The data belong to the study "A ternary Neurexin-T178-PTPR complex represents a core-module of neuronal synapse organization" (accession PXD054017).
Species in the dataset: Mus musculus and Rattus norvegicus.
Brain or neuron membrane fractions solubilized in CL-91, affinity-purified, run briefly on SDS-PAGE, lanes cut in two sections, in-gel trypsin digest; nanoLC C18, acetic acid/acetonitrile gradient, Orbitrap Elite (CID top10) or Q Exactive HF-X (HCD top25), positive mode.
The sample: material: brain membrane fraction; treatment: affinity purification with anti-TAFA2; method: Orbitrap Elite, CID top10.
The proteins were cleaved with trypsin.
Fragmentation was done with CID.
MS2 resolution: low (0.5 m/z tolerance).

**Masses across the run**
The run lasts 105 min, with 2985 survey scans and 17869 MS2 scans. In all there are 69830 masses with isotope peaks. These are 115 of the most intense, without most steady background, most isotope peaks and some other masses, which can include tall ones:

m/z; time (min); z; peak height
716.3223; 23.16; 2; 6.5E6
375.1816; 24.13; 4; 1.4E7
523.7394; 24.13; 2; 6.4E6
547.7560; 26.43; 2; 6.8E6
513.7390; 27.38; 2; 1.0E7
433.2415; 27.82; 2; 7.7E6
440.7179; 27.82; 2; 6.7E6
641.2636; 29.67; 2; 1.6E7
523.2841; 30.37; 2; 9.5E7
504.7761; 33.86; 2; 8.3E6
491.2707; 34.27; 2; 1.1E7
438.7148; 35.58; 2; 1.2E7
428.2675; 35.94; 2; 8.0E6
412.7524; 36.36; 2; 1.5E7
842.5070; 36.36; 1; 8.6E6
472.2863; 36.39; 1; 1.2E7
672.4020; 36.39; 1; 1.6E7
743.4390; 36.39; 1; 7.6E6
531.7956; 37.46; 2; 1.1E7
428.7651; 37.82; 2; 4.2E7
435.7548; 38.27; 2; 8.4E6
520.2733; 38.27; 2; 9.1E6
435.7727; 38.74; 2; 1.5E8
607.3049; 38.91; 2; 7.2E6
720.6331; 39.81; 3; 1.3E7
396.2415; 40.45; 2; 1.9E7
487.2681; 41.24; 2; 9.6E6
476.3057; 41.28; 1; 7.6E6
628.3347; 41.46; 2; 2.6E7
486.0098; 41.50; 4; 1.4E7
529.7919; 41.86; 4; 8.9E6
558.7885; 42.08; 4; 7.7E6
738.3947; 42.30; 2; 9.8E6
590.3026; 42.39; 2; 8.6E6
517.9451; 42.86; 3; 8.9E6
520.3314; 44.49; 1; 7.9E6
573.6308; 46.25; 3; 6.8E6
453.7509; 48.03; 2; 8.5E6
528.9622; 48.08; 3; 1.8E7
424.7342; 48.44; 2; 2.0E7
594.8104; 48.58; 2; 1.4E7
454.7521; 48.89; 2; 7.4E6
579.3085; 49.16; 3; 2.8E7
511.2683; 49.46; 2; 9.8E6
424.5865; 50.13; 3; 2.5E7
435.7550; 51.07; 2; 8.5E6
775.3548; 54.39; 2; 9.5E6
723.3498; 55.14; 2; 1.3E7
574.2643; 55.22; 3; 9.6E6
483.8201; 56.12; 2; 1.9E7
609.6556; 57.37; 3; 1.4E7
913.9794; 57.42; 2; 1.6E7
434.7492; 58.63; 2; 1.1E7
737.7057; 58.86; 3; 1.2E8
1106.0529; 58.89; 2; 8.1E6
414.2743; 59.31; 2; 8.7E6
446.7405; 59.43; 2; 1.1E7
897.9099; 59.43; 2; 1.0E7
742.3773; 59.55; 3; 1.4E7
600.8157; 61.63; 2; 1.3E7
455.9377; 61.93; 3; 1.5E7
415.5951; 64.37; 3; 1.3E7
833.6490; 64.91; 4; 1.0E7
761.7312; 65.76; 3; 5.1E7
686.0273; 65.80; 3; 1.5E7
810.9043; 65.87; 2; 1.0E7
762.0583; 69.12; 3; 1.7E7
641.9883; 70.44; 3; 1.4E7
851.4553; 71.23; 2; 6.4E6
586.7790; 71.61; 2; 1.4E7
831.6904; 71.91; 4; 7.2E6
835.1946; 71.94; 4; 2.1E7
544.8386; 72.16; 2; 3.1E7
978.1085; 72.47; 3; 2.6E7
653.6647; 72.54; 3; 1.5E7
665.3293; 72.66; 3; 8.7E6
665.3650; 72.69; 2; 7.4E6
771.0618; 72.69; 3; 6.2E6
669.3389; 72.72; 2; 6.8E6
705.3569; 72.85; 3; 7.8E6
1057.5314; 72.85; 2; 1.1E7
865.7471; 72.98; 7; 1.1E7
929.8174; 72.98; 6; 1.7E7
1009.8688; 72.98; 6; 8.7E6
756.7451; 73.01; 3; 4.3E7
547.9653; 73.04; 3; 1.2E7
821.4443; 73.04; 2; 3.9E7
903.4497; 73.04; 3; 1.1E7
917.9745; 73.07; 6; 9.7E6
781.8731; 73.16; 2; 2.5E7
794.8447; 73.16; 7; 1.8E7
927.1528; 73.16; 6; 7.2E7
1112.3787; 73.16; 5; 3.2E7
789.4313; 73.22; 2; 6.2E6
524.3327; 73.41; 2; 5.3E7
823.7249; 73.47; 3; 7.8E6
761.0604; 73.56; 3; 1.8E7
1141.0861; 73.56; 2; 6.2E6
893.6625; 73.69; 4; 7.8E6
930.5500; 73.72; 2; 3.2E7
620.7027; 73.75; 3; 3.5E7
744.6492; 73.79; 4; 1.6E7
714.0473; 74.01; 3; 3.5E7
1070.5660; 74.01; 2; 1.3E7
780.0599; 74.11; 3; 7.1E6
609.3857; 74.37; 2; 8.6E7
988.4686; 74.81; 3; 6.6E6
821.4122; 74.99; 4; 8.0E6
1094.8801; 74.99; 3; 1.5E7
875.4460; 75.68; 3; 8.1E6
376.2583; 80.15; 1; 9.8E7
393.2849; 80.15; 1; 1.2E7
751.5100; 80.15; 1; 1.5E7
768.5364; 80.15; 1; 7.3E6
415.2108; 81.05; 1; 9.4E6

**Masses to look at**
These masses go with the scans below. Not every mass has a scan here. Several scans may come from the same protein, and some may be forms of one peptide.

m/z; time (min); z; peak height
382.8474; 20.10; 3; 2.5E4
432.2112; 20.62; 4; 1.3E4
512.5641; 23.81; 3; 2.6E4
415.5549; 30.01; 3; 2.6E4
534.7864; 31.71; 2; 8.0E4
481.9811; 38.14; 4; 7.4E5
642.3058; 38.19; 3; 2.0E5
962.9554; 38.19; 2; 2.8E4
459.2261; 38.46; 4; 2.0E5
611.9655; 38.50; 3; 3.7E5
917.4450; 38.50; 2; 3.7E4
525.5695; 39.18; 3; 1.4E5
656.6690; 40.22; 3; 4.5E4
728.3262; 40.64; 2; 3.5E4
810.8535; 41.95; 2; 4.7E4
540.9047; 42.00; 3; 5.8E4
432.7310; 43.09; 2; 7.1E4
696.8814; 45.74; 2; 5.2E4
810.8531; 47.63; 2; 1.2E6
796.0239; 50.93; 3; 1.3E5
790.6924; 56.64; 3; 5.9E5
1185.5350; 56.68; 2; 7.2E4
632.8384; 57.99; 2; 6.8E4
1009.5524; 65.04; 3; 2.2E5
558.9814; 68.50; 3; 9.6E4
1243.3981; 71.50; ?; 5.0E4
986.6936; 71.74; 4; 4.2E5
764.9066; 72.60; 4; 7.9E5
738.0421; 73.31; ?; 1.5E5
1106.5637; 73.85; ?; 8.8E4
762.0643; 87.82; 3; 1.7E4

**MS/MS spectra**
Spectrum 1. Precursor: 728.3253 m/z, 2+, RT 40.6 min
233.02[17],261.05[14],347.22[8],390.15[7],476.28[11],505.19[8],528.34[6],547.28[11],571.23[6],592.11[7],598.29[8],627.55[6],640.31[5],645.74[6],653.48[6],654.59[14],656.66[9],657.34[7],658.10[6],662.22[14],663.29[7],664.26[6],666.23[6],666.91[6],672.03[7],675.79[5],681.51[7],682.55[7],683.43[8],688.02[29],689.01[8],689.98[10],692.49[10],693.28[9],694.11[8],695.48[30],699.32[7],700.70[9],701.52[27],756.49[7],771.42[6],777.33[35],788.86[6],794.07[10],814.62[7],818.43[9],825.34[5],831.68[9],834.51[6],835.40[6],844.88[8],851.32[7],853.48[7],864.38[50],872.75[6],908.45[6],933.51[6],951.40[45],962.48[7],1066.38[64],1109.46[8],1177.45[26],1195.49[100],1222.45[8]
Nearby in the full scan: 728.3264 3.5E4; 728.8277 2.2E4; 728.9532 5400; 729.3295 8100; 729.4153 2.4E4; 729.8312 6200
ID: FLEDSSDDAELSK
Posterior probability: 99%
Other possibilities: none
Source protein: Septin-4 (Septin4, P28661)
Fragment annotation: 233.02: a2 | 261.05: b2 | 347.22: y3 | 390.15: b3 | 476.28: y4 | 505.19: b4 | 547.28: y5 | 592.11: b5 | 598.29: y11++ | 662.22: y6 | 663.29: y6 isotope | 777.33: y7 | 864.38: y8 | 933.51: y9-H2O | 951.40: y9 | 962.48: b9-H2O | 1066.38: y10 | 1109.46: b10 | 1177.45: y11-H2O | 1195.49: y11 | 1222.45: b11

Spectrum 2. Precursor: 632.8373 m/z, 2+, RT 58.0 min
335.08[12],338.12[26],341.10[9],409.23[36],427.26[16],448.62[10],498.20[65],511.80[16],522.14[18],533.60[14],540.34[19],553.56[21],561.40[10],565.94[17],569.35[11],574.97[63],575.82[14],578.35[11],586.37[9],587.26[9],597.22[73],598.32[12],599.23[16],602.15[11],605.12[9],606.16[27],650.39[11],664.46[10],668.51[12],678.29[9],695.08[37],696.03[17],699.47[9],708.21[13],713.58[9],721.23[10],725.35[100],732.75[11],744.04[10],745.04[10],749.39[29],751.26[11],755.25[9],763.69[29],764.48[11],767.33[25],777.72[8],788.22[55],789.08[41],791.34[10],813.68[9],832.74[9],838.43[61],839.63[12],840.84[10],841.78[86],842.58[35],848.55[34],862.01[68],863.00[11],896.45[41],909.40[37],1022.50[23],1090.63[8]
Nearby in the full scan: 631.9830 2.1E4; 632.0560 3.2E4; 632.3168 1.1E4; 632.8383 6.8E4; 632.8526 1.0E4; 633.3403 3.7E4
ID: EILALQVYC[Carbamidomethyl]R
Posterior probability: 99%
Other possibilities: none
Source protein: TNF receptor-associated factor 3 (Traf3, Q60803)
Fragment annotation: 335.08: y2 | 338.12: b3-H2O | 409.23: b4-H2O | 427.26: b4 | 498.20: y3 | 511.80: y8++ | 540.34: b5 | 597.22: y4 | 598.32: y4 isotope | 650.39: b6-H2O | 668.51: b6 | 725.35: y5 | 749.39: b7-H2O | 838.43: y6 | 839.63: y6 isotope | 909.40: y7 | 1022.50: y8 | 1090.63: b9

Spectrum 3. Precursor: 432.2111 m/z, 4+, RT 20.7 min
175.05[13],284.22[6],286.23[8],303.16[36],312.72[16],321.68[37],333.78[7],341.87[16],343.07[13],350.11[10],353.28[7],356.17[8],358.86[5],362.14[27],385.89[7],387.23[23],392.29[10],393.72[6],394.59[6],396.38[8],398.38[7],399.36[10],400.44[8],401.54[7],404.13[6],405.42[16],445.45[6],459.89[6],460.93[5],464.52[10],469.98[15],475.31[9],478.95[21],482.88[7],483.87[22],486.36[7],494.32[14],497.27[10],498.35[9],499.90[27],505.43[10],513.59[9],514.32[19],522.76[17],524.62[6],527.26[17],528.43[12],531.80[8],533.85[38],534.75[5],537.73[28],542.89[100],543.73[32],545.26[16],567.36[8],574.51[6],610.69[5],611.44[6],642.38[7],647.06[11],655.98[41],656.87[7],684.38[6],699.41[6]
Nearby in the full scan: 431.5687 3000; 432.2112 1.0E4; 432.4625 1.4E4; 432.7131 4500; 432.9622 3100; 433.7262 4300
ID: PPKEDDHHAGPELQR
Posterior probability: 99%
Other possibilities: none
Source protein: Sodium bicarbonate cotransporter 3 (Slc4a7, Q8BTY2)
Fragment annotation: 175.05: y1 | 303.16: y2 | 321.68: y5++ | 341.87: b6++ | 385.89: y7++ | 478.95: b8++ | 522.76: y9++ | 527.26: y4-H2O | 533.85: b10-H2O++ | 542.89: b10++ | 545.26: y4 | 567.36: b5 | 642.38: y5 | 655.98: b12++ | 699.41: y6

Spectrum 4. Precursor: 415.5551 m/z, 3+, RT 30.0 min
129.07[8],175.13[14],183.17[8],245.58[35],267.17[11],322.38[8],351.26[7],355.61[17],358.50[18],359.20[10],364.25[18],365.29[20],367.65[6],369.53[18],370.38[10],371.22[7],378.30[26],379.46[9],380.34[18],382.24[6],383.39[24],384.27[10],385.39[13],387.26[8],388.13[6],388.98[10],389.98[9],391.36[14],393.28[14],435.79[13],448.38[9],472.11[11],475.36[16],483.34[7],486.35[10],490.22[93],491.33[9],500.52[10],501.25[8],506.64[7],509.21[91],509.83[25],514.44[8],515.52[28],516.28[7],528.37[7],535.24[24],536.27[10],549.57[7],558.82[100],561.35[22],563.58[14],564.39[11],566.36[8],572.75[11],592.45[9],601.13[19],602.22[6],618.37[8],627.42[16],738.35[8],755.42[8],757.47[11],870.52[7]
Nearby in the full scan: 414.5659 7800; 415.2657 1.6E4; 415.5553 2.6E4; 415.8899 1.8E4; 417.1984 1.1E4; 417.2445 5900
ID: KVFNEHPAFR
Posterior probability: 99%
Other possibilities: none
Source protein: Voltage-gated delayed rectifier potassium channel KCNH5 (Kcnh5, Q920E3)
Fragment annotation: 175.13: y1 | 245.58: b4++ or y4++ | 322.38: y2 | 378.30: b6++ | 393.28: y3 | 435.79: y7++ | 490.22: y4 | 491.33: y4 isotope | 509.21: y8++ | 558.82: y9++ | 618.37: b5 | 627.42: y5 | 755.42: b6 | 870.52: y7

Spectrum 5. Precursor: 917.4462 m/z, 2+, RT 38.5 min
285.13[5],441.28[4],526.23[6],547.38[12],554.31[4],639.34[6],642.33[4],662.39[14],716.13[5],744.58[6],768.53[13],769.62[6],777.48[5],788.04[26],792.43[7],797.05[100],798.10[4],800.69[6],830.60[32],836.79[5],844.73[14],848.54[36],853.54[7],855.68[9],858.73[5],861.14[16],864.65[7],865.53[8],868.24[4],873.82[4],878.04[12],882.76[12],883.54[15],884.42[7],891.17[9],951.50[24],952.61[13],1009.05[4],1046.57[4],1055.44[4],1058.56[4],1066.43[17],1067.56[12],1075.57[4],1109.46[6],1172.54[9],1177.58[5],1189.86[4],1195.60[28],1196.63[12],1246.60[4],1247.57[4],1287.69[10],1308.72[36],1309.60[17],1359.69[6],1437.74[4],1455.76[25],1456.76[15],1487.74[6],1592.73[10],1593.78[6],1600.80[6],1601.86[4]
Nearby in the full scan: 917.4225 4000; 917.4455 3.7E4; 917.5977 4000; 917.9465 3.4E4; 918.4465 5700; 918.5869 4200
Relative to scan 1, this peptide measures about 378.24 Da heavier. Recurring here: scan 1's y5, y6, y7, y9, y10 and y11. Moved by the same mass: that scan's b2 to 639.34 (b5 here), b3 to 768.53 (b6 here), b4 to 883.54 (b7 here), b10 to 1487.74 (b13 here), b11 to 1600.80 (b14 here).
ID: IKHFLEDSSDDAELSK
Posterior probability: 99%
Other possibilities: none
Source protein: Septin-4 (Septin4, P28661)
Fragment annotation: 547.38: y5 | 639.34: b5 | 662.39: y6 | 768.53: b6 | 769.62: b6 isotope | 777.48: y7 | 788.04: y14-H2O++ | 797.05: y14++ | 844.73: b15++ | 855.68: a7 | 861.14: y15++ | 865.53: b7-H2O | 883.54: b7 | 884.42: b7 isotope | 951.50: y9 | 1066.43: y10 | 1067.56: y10 isotope | 1172.54: b10 | 1177.58: y11-H2O | 1195.60: y11 | 1196.63: y11 isotope | 1287.69: b11 | 1308.72: y12 | 1309.60: y12 isotope | 1437.74: y13-H2O | 1455.76: y13 | 1456.76: y13 isotope | 1487.74: b13 | 1592.73: y14 | 1593.78: y14 isotope | 1600.80: b14 | 1601.86: b14 isotope

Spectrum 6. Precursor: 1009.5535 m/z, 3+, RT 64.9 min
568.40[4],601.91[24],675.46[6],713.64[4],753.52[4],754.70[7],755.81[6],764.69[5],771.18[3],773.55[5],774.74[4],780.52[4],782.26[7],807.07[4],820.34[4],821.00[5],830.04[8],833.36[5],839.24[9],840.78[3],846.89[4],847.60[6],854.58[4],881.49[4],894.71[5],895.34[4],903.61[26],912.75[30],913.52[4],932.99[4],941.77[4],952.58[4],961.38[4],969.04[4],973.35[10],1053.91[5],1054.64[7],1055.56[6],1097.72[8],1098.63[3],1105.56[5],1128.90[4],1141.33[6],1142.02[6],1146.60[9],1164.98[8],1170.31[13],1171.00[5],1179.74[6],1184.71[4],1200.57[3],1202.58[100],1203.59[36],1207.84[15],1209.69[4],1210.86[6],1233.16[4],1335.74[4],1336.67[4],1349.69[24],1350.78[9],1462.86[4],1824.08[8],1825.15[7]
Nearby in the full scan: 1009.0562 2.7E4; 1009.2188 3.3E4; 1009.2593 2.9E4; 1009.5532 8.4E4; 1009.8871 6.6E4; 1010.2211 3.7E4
ID: unknown

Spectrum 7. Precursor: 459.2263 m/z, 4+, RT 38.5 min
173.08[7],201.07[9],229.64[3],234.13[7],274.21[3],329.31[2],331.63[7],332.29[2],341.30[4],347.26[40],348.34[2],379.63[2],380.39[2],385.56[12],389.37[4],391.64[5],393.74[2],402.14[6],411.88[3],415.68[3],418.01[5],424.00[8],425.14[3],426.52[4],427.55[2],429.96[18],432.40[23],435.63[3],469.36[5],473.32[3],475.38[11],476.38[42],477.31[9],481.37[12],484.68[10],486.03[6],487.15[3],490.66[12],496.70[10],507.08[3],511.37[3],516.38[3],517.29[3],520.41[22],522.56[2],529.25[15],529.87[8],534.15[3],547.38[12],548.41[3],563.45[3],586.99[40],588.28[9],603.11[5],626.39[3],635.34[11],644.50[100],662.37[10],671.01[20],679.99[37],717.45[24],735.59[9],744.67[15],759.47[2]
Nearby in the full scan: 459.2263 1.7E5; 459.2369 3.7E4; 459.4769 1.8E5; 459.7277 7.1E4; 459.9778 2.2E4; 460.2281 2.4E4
Against scan 1, the neutral mass is about 378.24 Da heavier. Shared peaks include scan 1's y3, y5 and y6.
ID: IKHFLEDSSDDAELSK
Posterior probability: 99%
Other possibilities: none
Source protein: Septin-4 (Septin4, P28661)
Fragment annotation: 234.13: y2 | 329.31: y3-H2O | 347.26: y3 | 429.96: b11+++ | 476.38: y4 or y9++ | 496.70: b13+++ | 520.41: b9-H2O++ | 529.25: b9++ or y5-H2O | 547.38: y5 | 548.41: y5 isotope | 586.99: b10++ | 635.34: b11-H2O++ | 644.50: b11++ | 662.37: y6 | 671.01: b12-H2O++ | 679.99: b12++ | 735.59: b13-H2O++ | 744.67: b13++

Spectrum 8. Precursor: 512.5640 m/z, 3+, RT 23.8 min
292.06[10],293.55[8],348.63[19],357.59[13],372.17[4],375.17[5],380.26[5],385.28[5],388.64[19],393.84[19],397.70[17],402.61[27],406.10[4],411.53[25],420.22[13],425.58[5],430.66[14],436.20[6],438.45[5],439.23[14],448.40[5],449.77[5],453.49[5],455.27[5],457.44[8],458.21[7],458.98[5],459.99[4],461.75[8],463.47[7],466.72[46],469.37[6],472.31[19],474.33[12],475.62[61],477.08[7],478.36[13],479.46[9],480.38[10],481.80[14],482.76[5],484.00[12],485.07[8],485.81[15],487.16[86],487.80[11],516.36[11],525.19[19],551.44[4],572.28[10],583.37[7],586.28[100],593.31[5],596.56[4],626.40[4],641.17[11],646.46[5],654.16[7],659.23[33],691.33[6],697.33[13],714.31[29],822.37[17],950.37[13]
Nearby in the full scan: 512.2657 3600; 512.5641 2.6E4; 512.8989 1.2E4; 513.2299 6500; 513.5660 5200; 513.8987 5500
ID: NRDEGSYQVDQS[Dehydrated]R
Posterior probability: 65%
Other possibilities: NRDEGSYQVD[Dehydrated]QSR (20%)
Too few site-determining ions to place the modification firmly.
Source protein: Neurexin-2 (Nrxn2, E9Q7X7)
Fragment annotation for the first candidate: 357.59: y6++ | 372.17: y3 | 402.61: b7-H2O++ | 411.53: b7++ | 439.23: y7++ | 466.72: b8-H2O++ | 475.62: b8++ | 487.16: y4 | 516.36: b9-H2O++ | 525.19: b9++ | 572.28: b5 | 586.28: y5 | 659.23: b6 | 697.33: y6-NH3 | 714.31: y6 | 822.37: b7 | 950.37: b8

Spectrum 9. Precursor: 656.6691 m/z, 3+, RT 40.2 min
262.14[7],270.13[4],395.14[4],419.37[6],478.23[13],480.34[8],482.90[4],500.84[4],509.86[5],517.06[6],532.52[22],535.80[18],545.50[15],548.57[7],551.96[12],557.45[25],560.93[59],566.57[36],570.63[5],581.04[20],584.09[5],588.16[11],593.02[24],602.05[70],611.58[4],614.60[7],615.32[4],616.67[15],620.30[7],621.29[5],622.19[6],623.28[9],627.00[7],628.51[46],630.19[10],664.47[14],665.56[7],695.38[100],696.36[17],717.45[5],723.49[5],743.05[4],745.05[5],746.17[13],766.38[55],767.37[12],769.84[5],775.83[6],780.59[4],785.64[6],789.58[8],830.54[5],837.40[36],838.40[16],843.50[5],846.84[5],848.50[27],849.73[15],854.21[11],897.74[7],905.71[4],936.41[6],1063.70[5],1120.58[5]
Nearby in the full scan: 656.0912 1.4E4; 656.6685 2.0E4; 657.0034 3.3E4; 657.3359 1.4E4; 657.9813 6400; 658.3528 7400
ID: LRPLPSPSPSVAAGC[Carbamidomethyl]SESR
Posterior probability: 99%
Other possibilities: none
Source protein: Potassium/sodium hyperpolarization-activated cyclic nucleotide-gated channel 4 (Hcn4, O70507)
Fragment annotation: 262.14: y2 | 270.13: b2 | 419.37: y8++ | 478.23: y4 | 480.34: b4 | 517.06: b10++ | 551.96: y11-H2O++ | 557.45: b11-H2O++ | 560.93: y11++ | 566.57: b11++ | 593.02: b12-H2O++ | 602.05: b12++ | 620.30: y5-H2O | 628.51: b13-H2O++ | 664.47: b6 | 665.56: b6 isotope | 695.38: y6 | 745.05: y15++ | 746.17: b15++ | 766.38: y7 | 767.37: y7 isotope | 789.58: b16++ | 830.54: b8-H2O | 837.40: y8 | 838.40: y8 isotope | 848.50: b8 | 854.21: b17++ | 936.41: y9 | 1120.58: y11

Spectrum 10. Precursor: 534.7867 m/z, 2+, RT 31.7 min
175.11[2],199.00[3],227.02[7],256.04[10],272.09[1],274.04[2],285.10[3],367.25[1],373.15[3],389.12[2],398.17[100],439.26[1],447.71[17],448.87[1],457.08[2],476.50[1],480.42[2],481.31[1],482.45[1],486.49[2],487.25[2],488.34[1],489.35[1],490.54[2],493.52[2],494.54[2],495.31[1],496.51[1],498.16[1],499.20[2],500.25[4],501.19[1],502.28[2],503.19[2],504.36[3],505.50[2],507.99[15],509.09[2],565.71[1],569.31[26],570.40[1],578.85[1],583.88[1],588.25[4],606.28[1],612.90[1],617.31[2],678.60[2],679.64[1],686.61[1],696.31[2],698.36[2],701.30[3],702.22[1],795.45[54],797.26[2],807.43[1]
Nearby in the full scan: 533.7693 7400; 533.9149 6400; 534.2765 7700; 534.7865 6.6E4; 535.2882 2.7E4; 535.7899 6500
ID: SSVPEPVTPR
Posterior probability: 99%
Other possibilities: none
Source protein: Potassium/sodium hyperpolarization-activated cyclic nucleotide-gated channel 3 (Hcn3, O88705)
Fragment annotation: 256.04: b3-H2O | 274.04: b3 | 285.10: y5++ | 373.15: y3 | 398.17: y7++ | 447.71: y8++ | 500.25: b5 | 501.19: b5 isotope | 569.31: y5 | 570.40: y5 isotope | 698.36: y6 | 795.45: y7

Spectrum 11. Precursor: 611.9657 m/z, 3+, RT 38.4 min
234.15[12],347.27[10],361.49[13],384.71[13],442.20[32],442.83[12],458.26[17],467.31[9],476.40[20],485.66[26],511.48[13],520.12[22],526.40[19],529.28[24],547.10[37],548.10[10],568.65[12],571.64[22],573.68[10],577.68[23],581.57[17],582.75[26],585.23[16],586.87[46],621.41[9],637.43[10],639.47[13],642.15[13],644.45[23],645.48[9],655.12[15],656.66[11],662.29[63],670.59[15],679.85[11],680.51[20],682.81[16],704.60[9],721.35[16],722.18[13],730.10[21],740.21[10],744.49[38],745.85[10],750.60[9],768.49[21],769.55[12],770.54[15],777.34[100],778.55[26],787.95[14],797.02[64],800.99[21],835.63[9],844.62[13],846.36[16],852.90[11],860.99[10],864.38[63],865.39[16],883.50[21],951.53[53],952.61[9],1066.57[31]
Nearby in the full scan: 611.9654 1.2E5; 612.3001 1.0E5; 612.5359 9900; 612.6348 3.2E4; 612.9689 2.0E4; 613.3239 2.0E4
The same neutral mass as scan 7, at another charge and at about the same time. The peaks in common include scan 7's b10++, b12++, b13++, y2, y3, y5 and y6.
ID: IKHFLEDSSDDAELSK
Posterior probability: 99%
Other possibilities: none
Source protein: Septin-4 (Septin4, P28661)
Fragment annotation: 234.15: y2 | 347.27: y3 | 442.20: b7++ | 458.26: y4-H2O | 476.40: y4 or y9++ | 526.40: b4 | 529.28: b9++ or y5-H2O | 547.10: y5 | 548.10: y5 isotope | 586.87: b10++ | 621.41: b5-H2O | 639.47: b5 | 644.45: b11++ or y6-H2O | 655.12: y12++ | 662.29: y6 | 679.85: b12++ | 744.49: b13++ | 768.49: b6 | 769.55: b6 isotope | 777.34: y7 | 797.02: y14++ | 800.99: b14++ | 844.62: b15++ | 860.99: y15++ | 864.38: y8 | 865.39: y8 isotope | 883.50: b7 | 951.53: y9 | 952.61: y9 isotope | 1066.57: y10

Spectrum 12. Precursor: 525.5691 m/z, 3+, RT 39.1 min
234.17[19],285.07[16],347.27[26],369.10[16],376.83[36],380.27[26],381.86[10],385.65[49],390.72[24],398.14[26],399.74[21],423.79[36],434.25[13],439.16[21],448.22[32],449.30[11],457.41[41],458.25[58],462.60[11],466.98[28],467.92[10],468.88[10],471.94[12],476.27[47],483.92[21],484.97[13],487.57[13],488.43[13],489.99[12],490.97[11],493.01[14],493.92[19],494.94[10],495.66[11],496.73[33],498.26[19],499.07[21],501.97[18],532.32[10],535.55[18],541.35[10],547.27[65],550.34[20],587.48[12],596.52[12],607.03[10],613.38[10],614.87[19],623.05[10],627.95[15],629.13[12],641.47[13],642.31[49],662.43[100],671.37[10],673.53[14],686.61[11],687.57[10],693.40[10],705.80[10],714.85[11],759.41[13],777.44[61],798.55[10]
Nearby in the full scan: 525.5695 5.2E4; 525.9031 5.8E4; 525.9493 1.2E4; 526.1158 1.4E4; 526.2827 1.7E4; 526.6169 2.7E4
ID: HFLEDS[Dehydrated]SDDAELSK
Posterior probability: 45%
Other possibilities: HFLEDSS[Dehydrated]DDAELSK (30%); HFLE[Dehydrated]DSSDDAELSK (5%)
Too few site-determining ions to place the modification firmly.
Source protein: Septin-4 (Septin4, P28661)
Fragment annotation for the first candidate: 234.17: y2 | 285.07: b2 | 347.27: y3 | 380.27: b3-H2O or y7-H2O++ | 398.14: b3 | 399.74: b7++ | 457.41: b8++ | 458.25: y4-H2O or y9-H2O++ | 476.27: y4 | 547.27: y5 | 550.34: b10++ | 614.87: b11++ | 642.31: b5 | 662.43: y6 | 671.37: b12++ | 714.85: b13++ | 777.44: y7

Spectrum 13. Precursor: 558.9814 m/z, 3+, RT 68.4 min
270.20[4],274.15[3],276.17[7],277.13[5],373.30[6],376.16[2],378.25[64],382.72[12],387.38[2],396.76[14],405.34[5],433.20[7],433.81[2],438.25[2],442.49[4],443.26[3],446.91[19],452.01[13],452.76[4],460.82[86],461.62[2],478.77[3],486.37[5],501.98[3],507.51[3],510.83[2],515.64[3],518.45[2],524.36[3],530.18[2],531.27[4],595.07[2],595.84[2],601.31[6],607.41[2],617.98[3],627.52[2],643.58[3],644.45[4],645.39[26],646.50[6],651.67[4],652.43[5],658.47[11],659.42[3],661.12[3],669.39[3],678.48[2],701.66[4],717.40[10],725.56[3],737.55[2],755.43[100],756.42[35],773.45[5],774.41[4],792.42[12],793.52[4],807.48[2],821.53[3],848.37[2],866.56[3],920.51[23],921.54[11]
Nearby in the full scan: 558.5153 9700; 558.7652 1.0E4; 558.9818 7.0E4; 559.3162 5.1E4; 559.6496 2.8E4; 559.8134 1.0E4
ID: LRFEVFQPGDLVVR
Posterior probability: 99%
Other possibilities: none
Source protein: Potassium/sodium hyperpolarization-activated cyclic nucleotide-gated channel 3 (Hcn3, O88705)
Fragment annotation: 270.20: b2 | 373.30: y3 | 378.25: y7++ | 396.76: b6++ | 452.01: b7-H2O++ | 460.82: b7++ | 486.37: y4 | 601.31: y5 | 645.39: b5 | 646.50: b5 isotope | 658.47: y6 | 659.42: y6 isotope | 755.43: y7 | 756.42: y7 isotope | 792.42: b6 | 793.52: b6 isotope | 920.51: b7 | 921.54: b7 isotope

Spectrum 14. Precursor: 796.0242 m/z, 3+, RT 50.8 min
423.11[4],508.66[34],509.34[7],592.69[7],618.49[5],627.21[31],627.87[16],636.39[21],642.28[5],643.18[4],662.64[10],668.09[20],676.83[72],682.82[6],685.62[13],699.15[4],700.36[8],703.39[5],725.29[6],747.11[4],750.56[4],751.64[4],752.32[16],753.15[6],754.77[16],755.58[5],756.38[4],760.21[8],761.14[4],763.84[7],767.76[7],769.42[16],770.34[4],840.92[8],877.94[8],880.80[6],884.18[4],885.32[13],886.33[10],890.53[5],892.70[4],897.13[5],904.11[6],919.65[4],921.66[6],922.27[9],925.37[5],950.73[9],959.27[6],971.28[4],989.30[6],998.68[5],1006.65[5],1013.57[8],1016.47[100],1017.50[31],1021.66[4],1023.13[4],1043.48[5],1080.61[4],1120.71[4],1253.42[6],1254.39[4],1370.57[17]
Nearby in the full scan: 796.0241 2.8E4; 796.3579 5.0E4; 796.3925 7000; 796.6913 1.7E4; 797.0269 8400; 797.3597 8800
ID: [Acetyl]-M[Oxidation]DHSLGWQGNSVPEDGTEAGIK
Posterior probability: 90%
Other possibilities: none
Source protein: Septin-4 (Septin4, P28661)
Fragment annotation: 508.66: y10++ | 618.49: y6 | 627.21: b11-H2O++ | 636.39: b11++ | 642.28: b5 | 676.83: b12-H2O++ | 685.62: b12++ | 699.15: b6 | 751.64: y15++ | 885.32: b7 | 1013.57: b8 | 1016.47: y10 | 1017.50: y10 isotope | 1120.71: b21++ | 1370.57: b12

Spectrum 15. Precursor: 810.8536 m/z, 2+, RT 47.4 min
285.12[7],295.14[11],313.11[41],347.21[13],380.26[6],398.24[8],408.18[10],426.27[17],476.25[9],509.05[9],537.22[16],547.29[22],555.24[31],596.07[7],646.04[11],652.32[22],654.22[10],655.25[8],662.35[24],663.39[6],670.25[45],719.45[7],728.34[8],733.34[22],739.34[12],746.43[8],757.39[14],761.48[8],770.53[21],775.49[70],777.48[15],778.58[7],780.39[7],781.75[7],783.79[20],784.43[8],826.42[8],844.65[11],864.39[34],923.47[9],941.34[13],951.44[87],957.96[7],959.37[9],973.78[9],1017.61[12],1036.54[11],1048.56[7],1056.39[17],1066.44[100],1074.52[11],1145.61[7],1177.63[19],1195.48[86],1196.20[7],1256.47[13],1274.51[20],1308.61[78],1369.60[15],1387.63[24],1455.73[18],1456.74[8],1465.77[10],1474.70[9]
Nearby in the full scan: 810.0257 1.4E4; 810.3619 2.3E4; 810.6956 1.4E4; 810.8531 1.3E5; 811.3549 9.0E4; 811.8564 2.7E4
Compared with scan 1, this peptide measures about 165.06 Da heavier. Shared peaks include scan 1's y4, y5, y6, y7, y8, y9, y10 and y11. Moved by the same mass: scan 1's b2 to 426.27 (b3 here), b3 to 555.24 (b4 here), b4 to 670.25 (b5 here), b5 to 757.39 (b6 here), b10 to 1274.51 (b11 here).
ID: [Formyl]-HFLEDSSDDAELSK
Posterior probability: 70%
Other possibilities: none
Source protein: Septin-4 (Septin4, P28661), if the peptide is right
Fragment annotation: 285.12: a2 | 295.14: b2-H2O | 313.11: b2 | 347.21: y3 | 380.26: y7-H2O++ | 398.24: a3 | 408.18: b3-H2O | 426.27: b3 | 476.25: y4 | 537.22: b4-H2O | 547.29: y5 | 555.24: b4 | 652.32: b5-H2O | 662.35: y6 | 663.39: y6 isotope | 670.25: b5 | 719.45: y13-H2O++ | 728.34: y13++ | 739.34: b6-H2O | 757.39: b6 | 777.48: y7 | 778.58: y7 isotope | 826.42: b7-H2O | 864.39: y8 | 941.34: b8-H2O | 951.44: y9 | 959.37: b8 | 1048.56: y10-H2O | 1056.39: b9-H2O | 1066.44: y10 | 1074.52: b9 | 1145.61: b10 | 1195.48: y11 | 1256.47: b11-H2O | 1274.51: b11 | 1308.61: y12 | 1369.60: b12-H2O | 1387.63: b12 | 1455.73: y13 | 1474.70: b13

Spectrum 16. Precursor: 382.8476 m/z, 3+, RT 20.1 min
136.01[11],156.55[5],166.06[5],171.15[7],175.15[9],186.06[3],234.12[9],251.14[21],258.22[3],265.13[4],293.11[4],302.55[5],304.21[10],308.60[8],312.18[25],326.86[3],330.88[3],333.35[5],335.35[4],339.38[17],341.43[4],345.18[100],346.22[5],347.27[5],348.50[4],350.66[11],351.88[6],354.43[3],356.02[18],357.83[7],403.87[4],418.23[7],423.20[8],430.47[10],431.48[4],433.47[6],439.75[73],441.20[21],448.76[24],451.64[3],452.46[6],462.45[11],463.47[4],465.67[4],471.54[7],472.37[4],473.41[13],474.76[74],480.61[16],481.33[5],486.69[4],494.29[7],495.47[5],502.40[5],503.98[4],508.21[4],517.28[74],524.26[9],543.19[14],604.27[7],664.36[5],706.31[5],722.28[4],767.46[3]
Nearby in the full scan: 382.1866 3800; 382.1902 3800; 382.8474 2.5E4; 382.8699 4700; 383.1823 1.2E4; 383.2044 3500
ID: IHEYYEHR
Posterior probability: 99%
Other possibilities: none
Source protein: Potassium/sodium hyperpolarization-activated cyclic nucleotide-gated channel 3 (Hcn3, O88705)
Fragment annotation: 136.01: immonium Y | 175.15: y1 | 234.12: b2-NH3 | 251.14: b2 | 312.18: y2 | 418.23: b6++ | 423.20: y3-H2O | 439.75: y6-H2O++ | 441.20: y3 | 448.76: y6++ | 486.69: b7++ | 517.28: y7++ | 543.19: b4 | 604.27: y4 | 706.31: b5 | 767.46: y5

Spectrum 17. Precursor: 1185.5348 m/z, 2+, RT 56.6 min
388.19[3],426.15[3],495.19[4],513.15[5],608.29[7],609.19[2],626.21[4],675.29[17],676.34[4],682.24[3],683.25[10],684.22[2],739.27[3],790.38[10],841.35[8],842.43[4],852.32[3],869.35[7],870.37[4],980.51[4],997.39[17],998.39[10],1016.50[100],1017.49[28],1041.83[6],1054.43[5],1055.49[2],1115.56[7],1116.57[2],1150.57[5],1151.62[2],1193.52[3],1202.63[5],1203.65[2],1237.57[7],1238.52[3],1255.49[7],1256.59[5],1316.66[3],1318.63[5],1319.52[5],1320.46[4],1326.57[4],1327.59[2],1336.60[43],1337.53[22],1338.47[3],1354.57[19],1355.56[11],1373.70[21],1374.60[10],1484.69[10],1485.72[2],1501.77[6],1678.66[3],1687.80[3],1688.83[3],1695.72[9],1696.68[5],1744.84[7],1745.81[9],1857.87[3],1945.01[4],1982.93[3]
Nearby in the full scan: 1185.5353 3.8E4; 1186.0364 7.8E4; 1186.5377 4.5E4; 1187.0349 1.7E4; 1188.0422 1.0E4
Against scan 14, this peptide measures about 16.00 Da lighter. Shared peaks include scan 14's y10. Moved by the same mass: scan 14's b5 to 626.21, b6 to 683.25, b7 to 869.35, b8 to 997.39, b12 to 1354.57.
ID: [Acetyl]-MDHSLGWQGNSVPEDGTEAGIK
Posterior probability: 99%
Other possibilities: none
Source protein: Septin-4 (Septin4, P28661)
Fragment annotation: 388.19: y4 | 426.15: b3 | 495.19: b4-H2O | 513.15: b4 | 608.29: b5-H2O | 626.21: b5 | 675.29: y7 | 676.34: y7 isotope | 683.25: b6 | 684.22: b6 isotope | 790.38: y8 | 841.35: a7 | 852.32: b7-NH3 | 869.35: b7 | 870.37: b7 isotope | 980.51: b8-NH3 | 997.39: b8 | 998.39: b8 isotope | 1016.50: y10 | 1017.49: y10 isotope | 1054.43: b9 | 1055.49: b9 isotope | 1115.56: y11 | 1116.57: y11 isotope | 1150.57: b10-H2O | 1151.62: b10-H2O isotope | 1202.63: y12 | 1203.65: y12 isotope | 1237.57: b11-H2O | 1255.49: b11 | 1256.59: b11 isotope | 1316.66: y13 | 1326.57: a12 | 1336.60: b12-H2O | 1354.57: b12 | 1355.56: b12 isotope | 1373.70: y14 | 1374.60: y14 isotope | 1484.69: y15-NH3 | 1485.72: y15-NH3 isotope | 1501.77: y15 | 1678.66: b15-NH3 | 1687.80: y16 | 1688.83: y16 isotope | 1695.72: b15 | 1696.68: b15 isotope | 1744.84: y17 | 1745.81: y17 isotope | 1857.87: y18 | 1945.01: y19 | 1982.93: b18

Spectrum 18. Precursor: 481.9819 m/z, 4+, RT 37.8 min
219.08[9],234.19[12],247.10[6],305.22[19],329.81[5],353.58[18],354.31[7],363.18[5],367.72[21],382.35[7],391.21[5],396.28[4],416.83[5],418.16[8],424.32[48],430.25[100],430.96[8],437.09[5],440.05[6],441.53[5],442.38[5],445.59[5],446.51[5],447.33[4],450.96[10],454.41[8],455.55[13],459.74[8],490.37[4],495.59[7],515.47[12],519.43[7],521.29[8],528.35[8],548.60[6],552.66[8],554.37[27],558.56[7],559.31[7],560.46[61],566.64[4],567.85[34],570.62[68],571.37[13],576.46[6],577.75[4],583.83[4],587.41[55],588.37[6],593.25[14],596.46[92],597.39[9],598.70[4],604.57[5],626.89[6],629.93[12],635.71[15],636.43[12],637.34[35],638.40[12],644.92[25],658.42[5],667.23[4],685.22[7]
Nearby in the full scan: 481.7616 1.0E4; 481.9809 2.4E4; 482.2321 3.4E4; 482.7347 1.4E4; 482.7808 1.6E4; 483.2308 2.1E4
ID: FVKDFPGSEPYHSAESK
Posterior probability: 99%
Other possibilities: none
Source protein: Septin-4 (Septin4, P28661)
Fragment annotation: 219.08: a2 | 234.19: y2 | 247.10: b2 | 363.18: y3 | 367.72: b6++ | 430.25: y12+++ | 459.74: y8++ | 490.37: b4 | 521.29: y5 | 552.66: b10++ | 560.46: y15+++ | 567.85: y10++ | 596.46: y11++ | 637.34: b5 | 638.40: b5 isotope | 644.92: y12++ | 658.42: y6

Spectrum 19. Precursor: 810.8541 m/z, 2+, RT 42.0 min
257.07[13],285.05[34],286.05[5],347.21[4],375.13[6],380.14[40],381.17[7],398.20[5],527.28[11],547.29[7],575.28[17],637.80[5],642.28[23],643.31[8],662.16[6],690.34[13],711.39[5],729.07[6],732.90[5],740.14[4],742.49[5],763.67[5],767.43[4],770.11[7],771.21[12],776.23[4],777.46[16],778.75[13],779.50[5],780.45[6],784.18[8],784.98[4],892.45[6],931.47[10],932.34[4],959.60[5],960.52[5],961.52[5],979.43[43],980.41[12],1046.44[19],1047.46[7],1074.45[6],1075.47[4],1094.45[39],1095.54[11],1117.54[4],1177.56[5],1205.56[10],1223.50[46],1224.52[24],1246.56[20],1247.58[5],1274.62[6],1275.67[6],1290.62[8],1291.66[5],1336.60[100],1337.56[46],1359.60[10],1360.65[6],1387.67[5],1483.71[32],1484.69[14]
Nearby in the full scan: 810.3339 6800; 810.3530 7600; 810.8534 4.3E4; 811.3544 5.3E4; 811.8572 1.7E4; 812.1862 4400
ID: HFLEDSSDDAELS[Formyl]K
Posterior probability: 85%
Other possibilities: none
Source protein: Septin-4 (Septin4, P28661)
Fragment annotation: 257.07: a2 | 285.05: b2 | 375.13: y3 | 380.14: b3-H2O | 398.20: b3 | 527.28: b4 | 575.28: y5 | 642.28: b5 | 643.31: b5 isotope | 690.34: y6 | 711.39: b6-H2O | 742.49: y13++ | 892.45: y8 | 931.47: b8 | 932.34: b8 isotope | 961.52: y9-H2O | 979.43: y9 | 980.41: y9 isotope | 1046.44: b9 | 1047.46: b9 isotope | 1094.45: y10 | 1095.54: y10 isotope | 1117.54: b10 | 1205.56: y11-H2O | 1223.50: y11 | 1224.52: y11 isotope | 1246.56: b11 | 1247.58: b11 isotope | 1336.60: y12 | 1337.56: y12 isotope | 1359.60: b12 | 1360.65: b12 isotope | 1483.71: y13 | 1484.69: y13 isotope

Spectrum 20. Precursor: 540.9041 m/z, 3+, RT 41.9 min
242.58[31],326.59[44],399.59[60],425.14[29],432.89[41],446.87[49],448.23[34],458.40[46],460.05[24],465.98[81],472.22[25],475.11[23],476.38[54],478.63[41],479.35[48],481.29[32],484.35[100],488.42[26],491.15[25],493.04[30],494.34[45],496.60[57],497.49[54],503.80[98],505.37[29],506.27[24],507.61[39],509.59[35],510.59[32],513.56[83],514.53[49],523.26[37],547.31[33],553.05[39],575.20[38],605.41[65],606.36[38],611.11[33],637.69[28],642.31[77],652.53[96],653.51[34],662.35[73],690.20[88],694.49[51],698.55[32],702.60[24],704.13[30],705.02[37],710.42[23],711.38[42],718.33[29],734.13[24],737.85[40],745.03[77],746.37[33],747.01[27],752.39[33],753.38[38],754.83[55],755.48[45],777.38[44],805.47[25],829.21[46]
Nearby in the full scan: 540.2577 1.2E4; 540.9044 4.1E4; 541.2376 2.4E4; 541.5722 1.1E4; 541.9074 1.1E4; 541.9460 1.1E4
ID: no peptide assigned

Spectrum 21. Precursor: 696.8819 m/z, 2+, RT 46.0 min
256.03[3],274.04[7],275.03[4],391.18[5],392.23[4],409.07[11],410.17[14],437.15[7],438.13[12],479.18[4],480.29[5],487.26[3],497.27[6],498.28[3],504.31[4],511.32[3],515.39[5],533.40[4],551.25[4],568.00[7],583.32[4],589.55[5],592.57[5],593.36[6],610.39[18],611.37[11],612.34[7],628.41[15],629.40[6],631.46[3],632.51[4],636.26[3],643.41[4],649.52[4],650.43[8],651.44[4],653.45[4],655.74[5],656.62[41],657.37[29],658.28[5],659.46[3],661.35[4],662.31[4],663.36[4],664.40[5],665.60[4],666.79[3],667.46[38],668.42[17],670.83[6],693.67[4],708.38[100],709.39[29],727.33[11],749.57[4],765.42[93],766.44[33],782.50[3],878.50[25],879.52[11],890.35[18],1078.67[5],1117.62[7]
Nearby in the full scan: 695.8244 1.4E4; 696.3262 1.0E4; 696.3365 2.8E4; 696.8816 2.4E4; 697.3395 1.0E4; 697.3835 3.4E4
ID: SQVSLLGPPPGGGAR
Posterior probability: 99%
Other possibilities: none
Source protein: Potassium/sodium hyperpolarization-activated cyclic nucleotide-gated channel 3 (Hcn3, O88705)
Fragment annotation: 487.26: a5 | 515.39: b5 | 593.36: y7-H2O | 610.39: b6-H2O | 611.37: y7 or b6-NH3 | 628.41: b6 | 629.40: b6 isotope | 653.45: y14++ | 657.37: a7 | 667.46: b7-H2O | 708.38: y8 | 709.39: y8 isotope | 765.42: y9 | 766.44: y9 isotope | 782.50: b8 | 878.50: y10 | 879.52: b9 | 1078.67: y12

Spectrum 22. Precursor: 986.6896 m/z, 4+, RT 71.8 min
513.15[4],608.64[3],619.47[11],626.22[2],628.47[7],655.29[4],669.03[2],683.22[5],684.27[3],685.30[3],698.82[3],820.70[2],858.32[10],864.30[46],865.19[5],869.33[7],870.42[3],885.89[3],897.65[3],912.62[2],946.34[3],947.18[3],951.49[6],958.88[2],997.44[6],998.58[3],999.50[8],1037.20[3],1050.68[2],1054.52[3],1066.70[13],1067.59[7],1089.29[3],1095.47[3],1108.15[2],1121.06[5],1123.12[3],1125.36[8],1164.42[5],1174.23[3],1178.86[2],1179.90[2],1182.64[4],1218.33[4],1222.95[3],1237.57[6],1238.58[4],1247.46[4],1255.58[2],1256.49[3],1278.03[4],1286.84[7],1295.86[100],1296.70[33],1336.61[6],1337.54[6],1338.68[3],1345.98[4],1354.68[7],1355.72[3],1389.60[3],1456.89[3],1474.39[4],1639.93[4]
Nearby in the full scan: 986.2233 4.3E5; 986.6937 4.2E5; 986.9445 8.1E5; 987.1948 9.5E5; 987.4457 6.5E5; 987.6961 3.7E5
Against scan 17, this peptide measures about 1573.67 Da heavier. Recurring here: that scan's b4, b5, b6, b7, b8, b9, b11 and b12.
ID: [Acetyl]-MDHSLGWQGNSVPEDGTEAGIKHFLEDSSDDAELSK
Posterior probability: 90%
Other possibilities: none
Source protein: Septin-4 (Septin4, P28661)
Fragment annotation: 513.15: b4 | 619.47: b11-H2O++ | 626.22: b5 | 683.22: b6 | 684.27: b6 isotope | 858.32: y24-H2O+++ | 864.30: y8 | 865.19: y8 isotope | 869.33: b7 | 870.42: b7 isotope | 951.49: y9 | 997.44: b8 | 998.58: b8 isotope | 1054.52: b9 | 1066.70: y10 | 1067.59: y10 isotope | 1182.64: y22++ | 1255.58: b11 | 1295.86: y24++ | 1337.54: b12-NH3 | 1338.68: b12-NH3 isotope | 1354.68: b12 | 1355.72: b12 isotope | 1474.39: y28++

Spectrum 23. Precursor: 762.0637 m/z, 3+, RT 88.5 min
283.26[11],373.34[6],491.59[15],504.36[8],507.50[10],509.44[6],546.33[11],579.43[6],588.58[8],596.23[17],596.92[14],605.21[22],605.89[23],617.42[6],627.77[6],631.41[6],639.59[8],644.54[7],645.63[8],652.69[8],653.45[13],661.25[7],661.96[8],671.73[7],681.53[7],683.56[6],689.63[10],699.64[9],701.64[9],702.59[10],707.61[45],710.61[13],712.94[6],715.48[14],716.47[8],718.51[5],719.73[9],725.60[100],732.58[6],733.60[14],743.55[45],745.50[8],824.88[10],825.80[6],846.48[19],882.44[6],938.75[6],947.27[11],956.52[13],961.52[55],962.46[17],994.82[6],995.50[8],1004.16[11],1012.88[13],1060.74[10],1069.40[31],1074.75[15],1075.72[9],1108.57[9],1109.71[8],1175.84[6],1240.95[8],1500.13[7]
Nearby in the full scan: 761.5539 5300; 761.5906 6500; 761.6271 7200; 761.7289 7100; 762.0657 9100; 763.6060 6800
ID: no reliable match

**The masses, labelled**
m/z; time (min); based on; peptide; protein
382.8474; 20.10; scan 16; IHEYYEHR; Hcn3
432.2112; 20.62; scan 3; PPKEDDHHAGPELQR; Slc4a7
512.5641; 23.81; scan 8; NRDEGSYQVDQS[Dehydrated]R (site uncertain); Nrxn2
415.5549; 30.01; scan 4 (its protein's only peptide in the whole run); KVFNEHPAFR; Kcnh5 (rests on one peptide)
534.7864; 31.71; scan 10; SSVPEPVTPR; Hcn3
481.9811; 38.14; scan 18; FVKDFPGSEPYHSAESK; Septin4
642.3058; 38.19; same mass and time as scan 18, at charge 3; FVKDFPGSEPYHSAESK; Septin4
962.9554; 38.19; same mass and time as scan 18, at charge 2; FVKDFPGSEPYHSAESK; Septin4
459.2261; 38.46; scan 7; IKHFLEDSSDDAELSK; Septin4
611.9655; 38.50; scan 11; IKHFLEDSSDDAELSK; Septin4
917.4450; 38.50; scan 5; IKHFLEDSSDDAELSK; Septin4
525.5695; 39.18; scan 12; HFLEDS[Dehydrated]SDDAELSK (site uncertain); Septin4
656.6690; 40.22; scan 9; LRPLPSPSPSVAAGC[Carbamidomethyl]SESR; Hcn4
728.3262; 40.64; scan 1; FLEDSSDDAELSK; Septin4
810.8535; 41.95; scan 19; HFLEDSSDDAELS[Formyl]K; Septin4
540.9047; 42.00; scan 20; no label; -
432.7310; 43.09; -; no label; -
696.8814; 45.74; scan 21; SQVSLLGPPPGGGAR; Hcn3
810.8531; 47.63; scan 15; [Formyl]-HFLEDSSDDAELSK (uncertain); Septin4, if the peptide is right
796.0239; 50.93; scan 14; [Acetyl]-M[Oxidation]DHSLGWQGNSVPEDGTEAGIK; Septin4
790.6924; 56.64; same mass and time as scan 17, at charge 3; [Acetyl]-MDHSLGWQGNSVPEDGTEAGIK; Septin4
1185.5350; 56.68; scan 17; [Acetyl]-MDHSLGWQGNSVPEDGTEAGIK; Septin4
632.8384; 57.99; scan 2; EILALQVYC[Carbamidomethyl]R; Traf3
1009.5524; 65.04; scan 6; no label; -
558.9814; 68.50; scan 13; LRFEVFQPGDLVVR; Hcn3
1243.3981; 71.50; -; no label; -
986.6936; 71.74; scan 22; [Acetyl]-MDHSLGWQGNSVPEDGTEAGIKHFLEDSSDDAELSK; Septin4
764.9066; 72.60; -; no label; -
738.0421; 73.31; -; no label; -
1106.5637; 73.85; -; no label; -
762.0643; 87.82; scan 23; no label; -

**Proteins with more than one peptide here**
- Scans 1, 5, 7, 11, 12, 14, 17, 18, 19 and 22: 6 peptides of Septin-4 (Septin4, P28661). These scans cover residues 1-53 of its 478 residues. Scan 15 may belong here too.
- Scans 10, 13, 16 and 21: 4 peptides of Potassium/sodium hyperpolarization-activated cyclic nucleotide-gated channel 3 (Hcn3, O88705). These scans cover residues 383-390, 443-456, 694-708 and 762-771 of its 779 residues.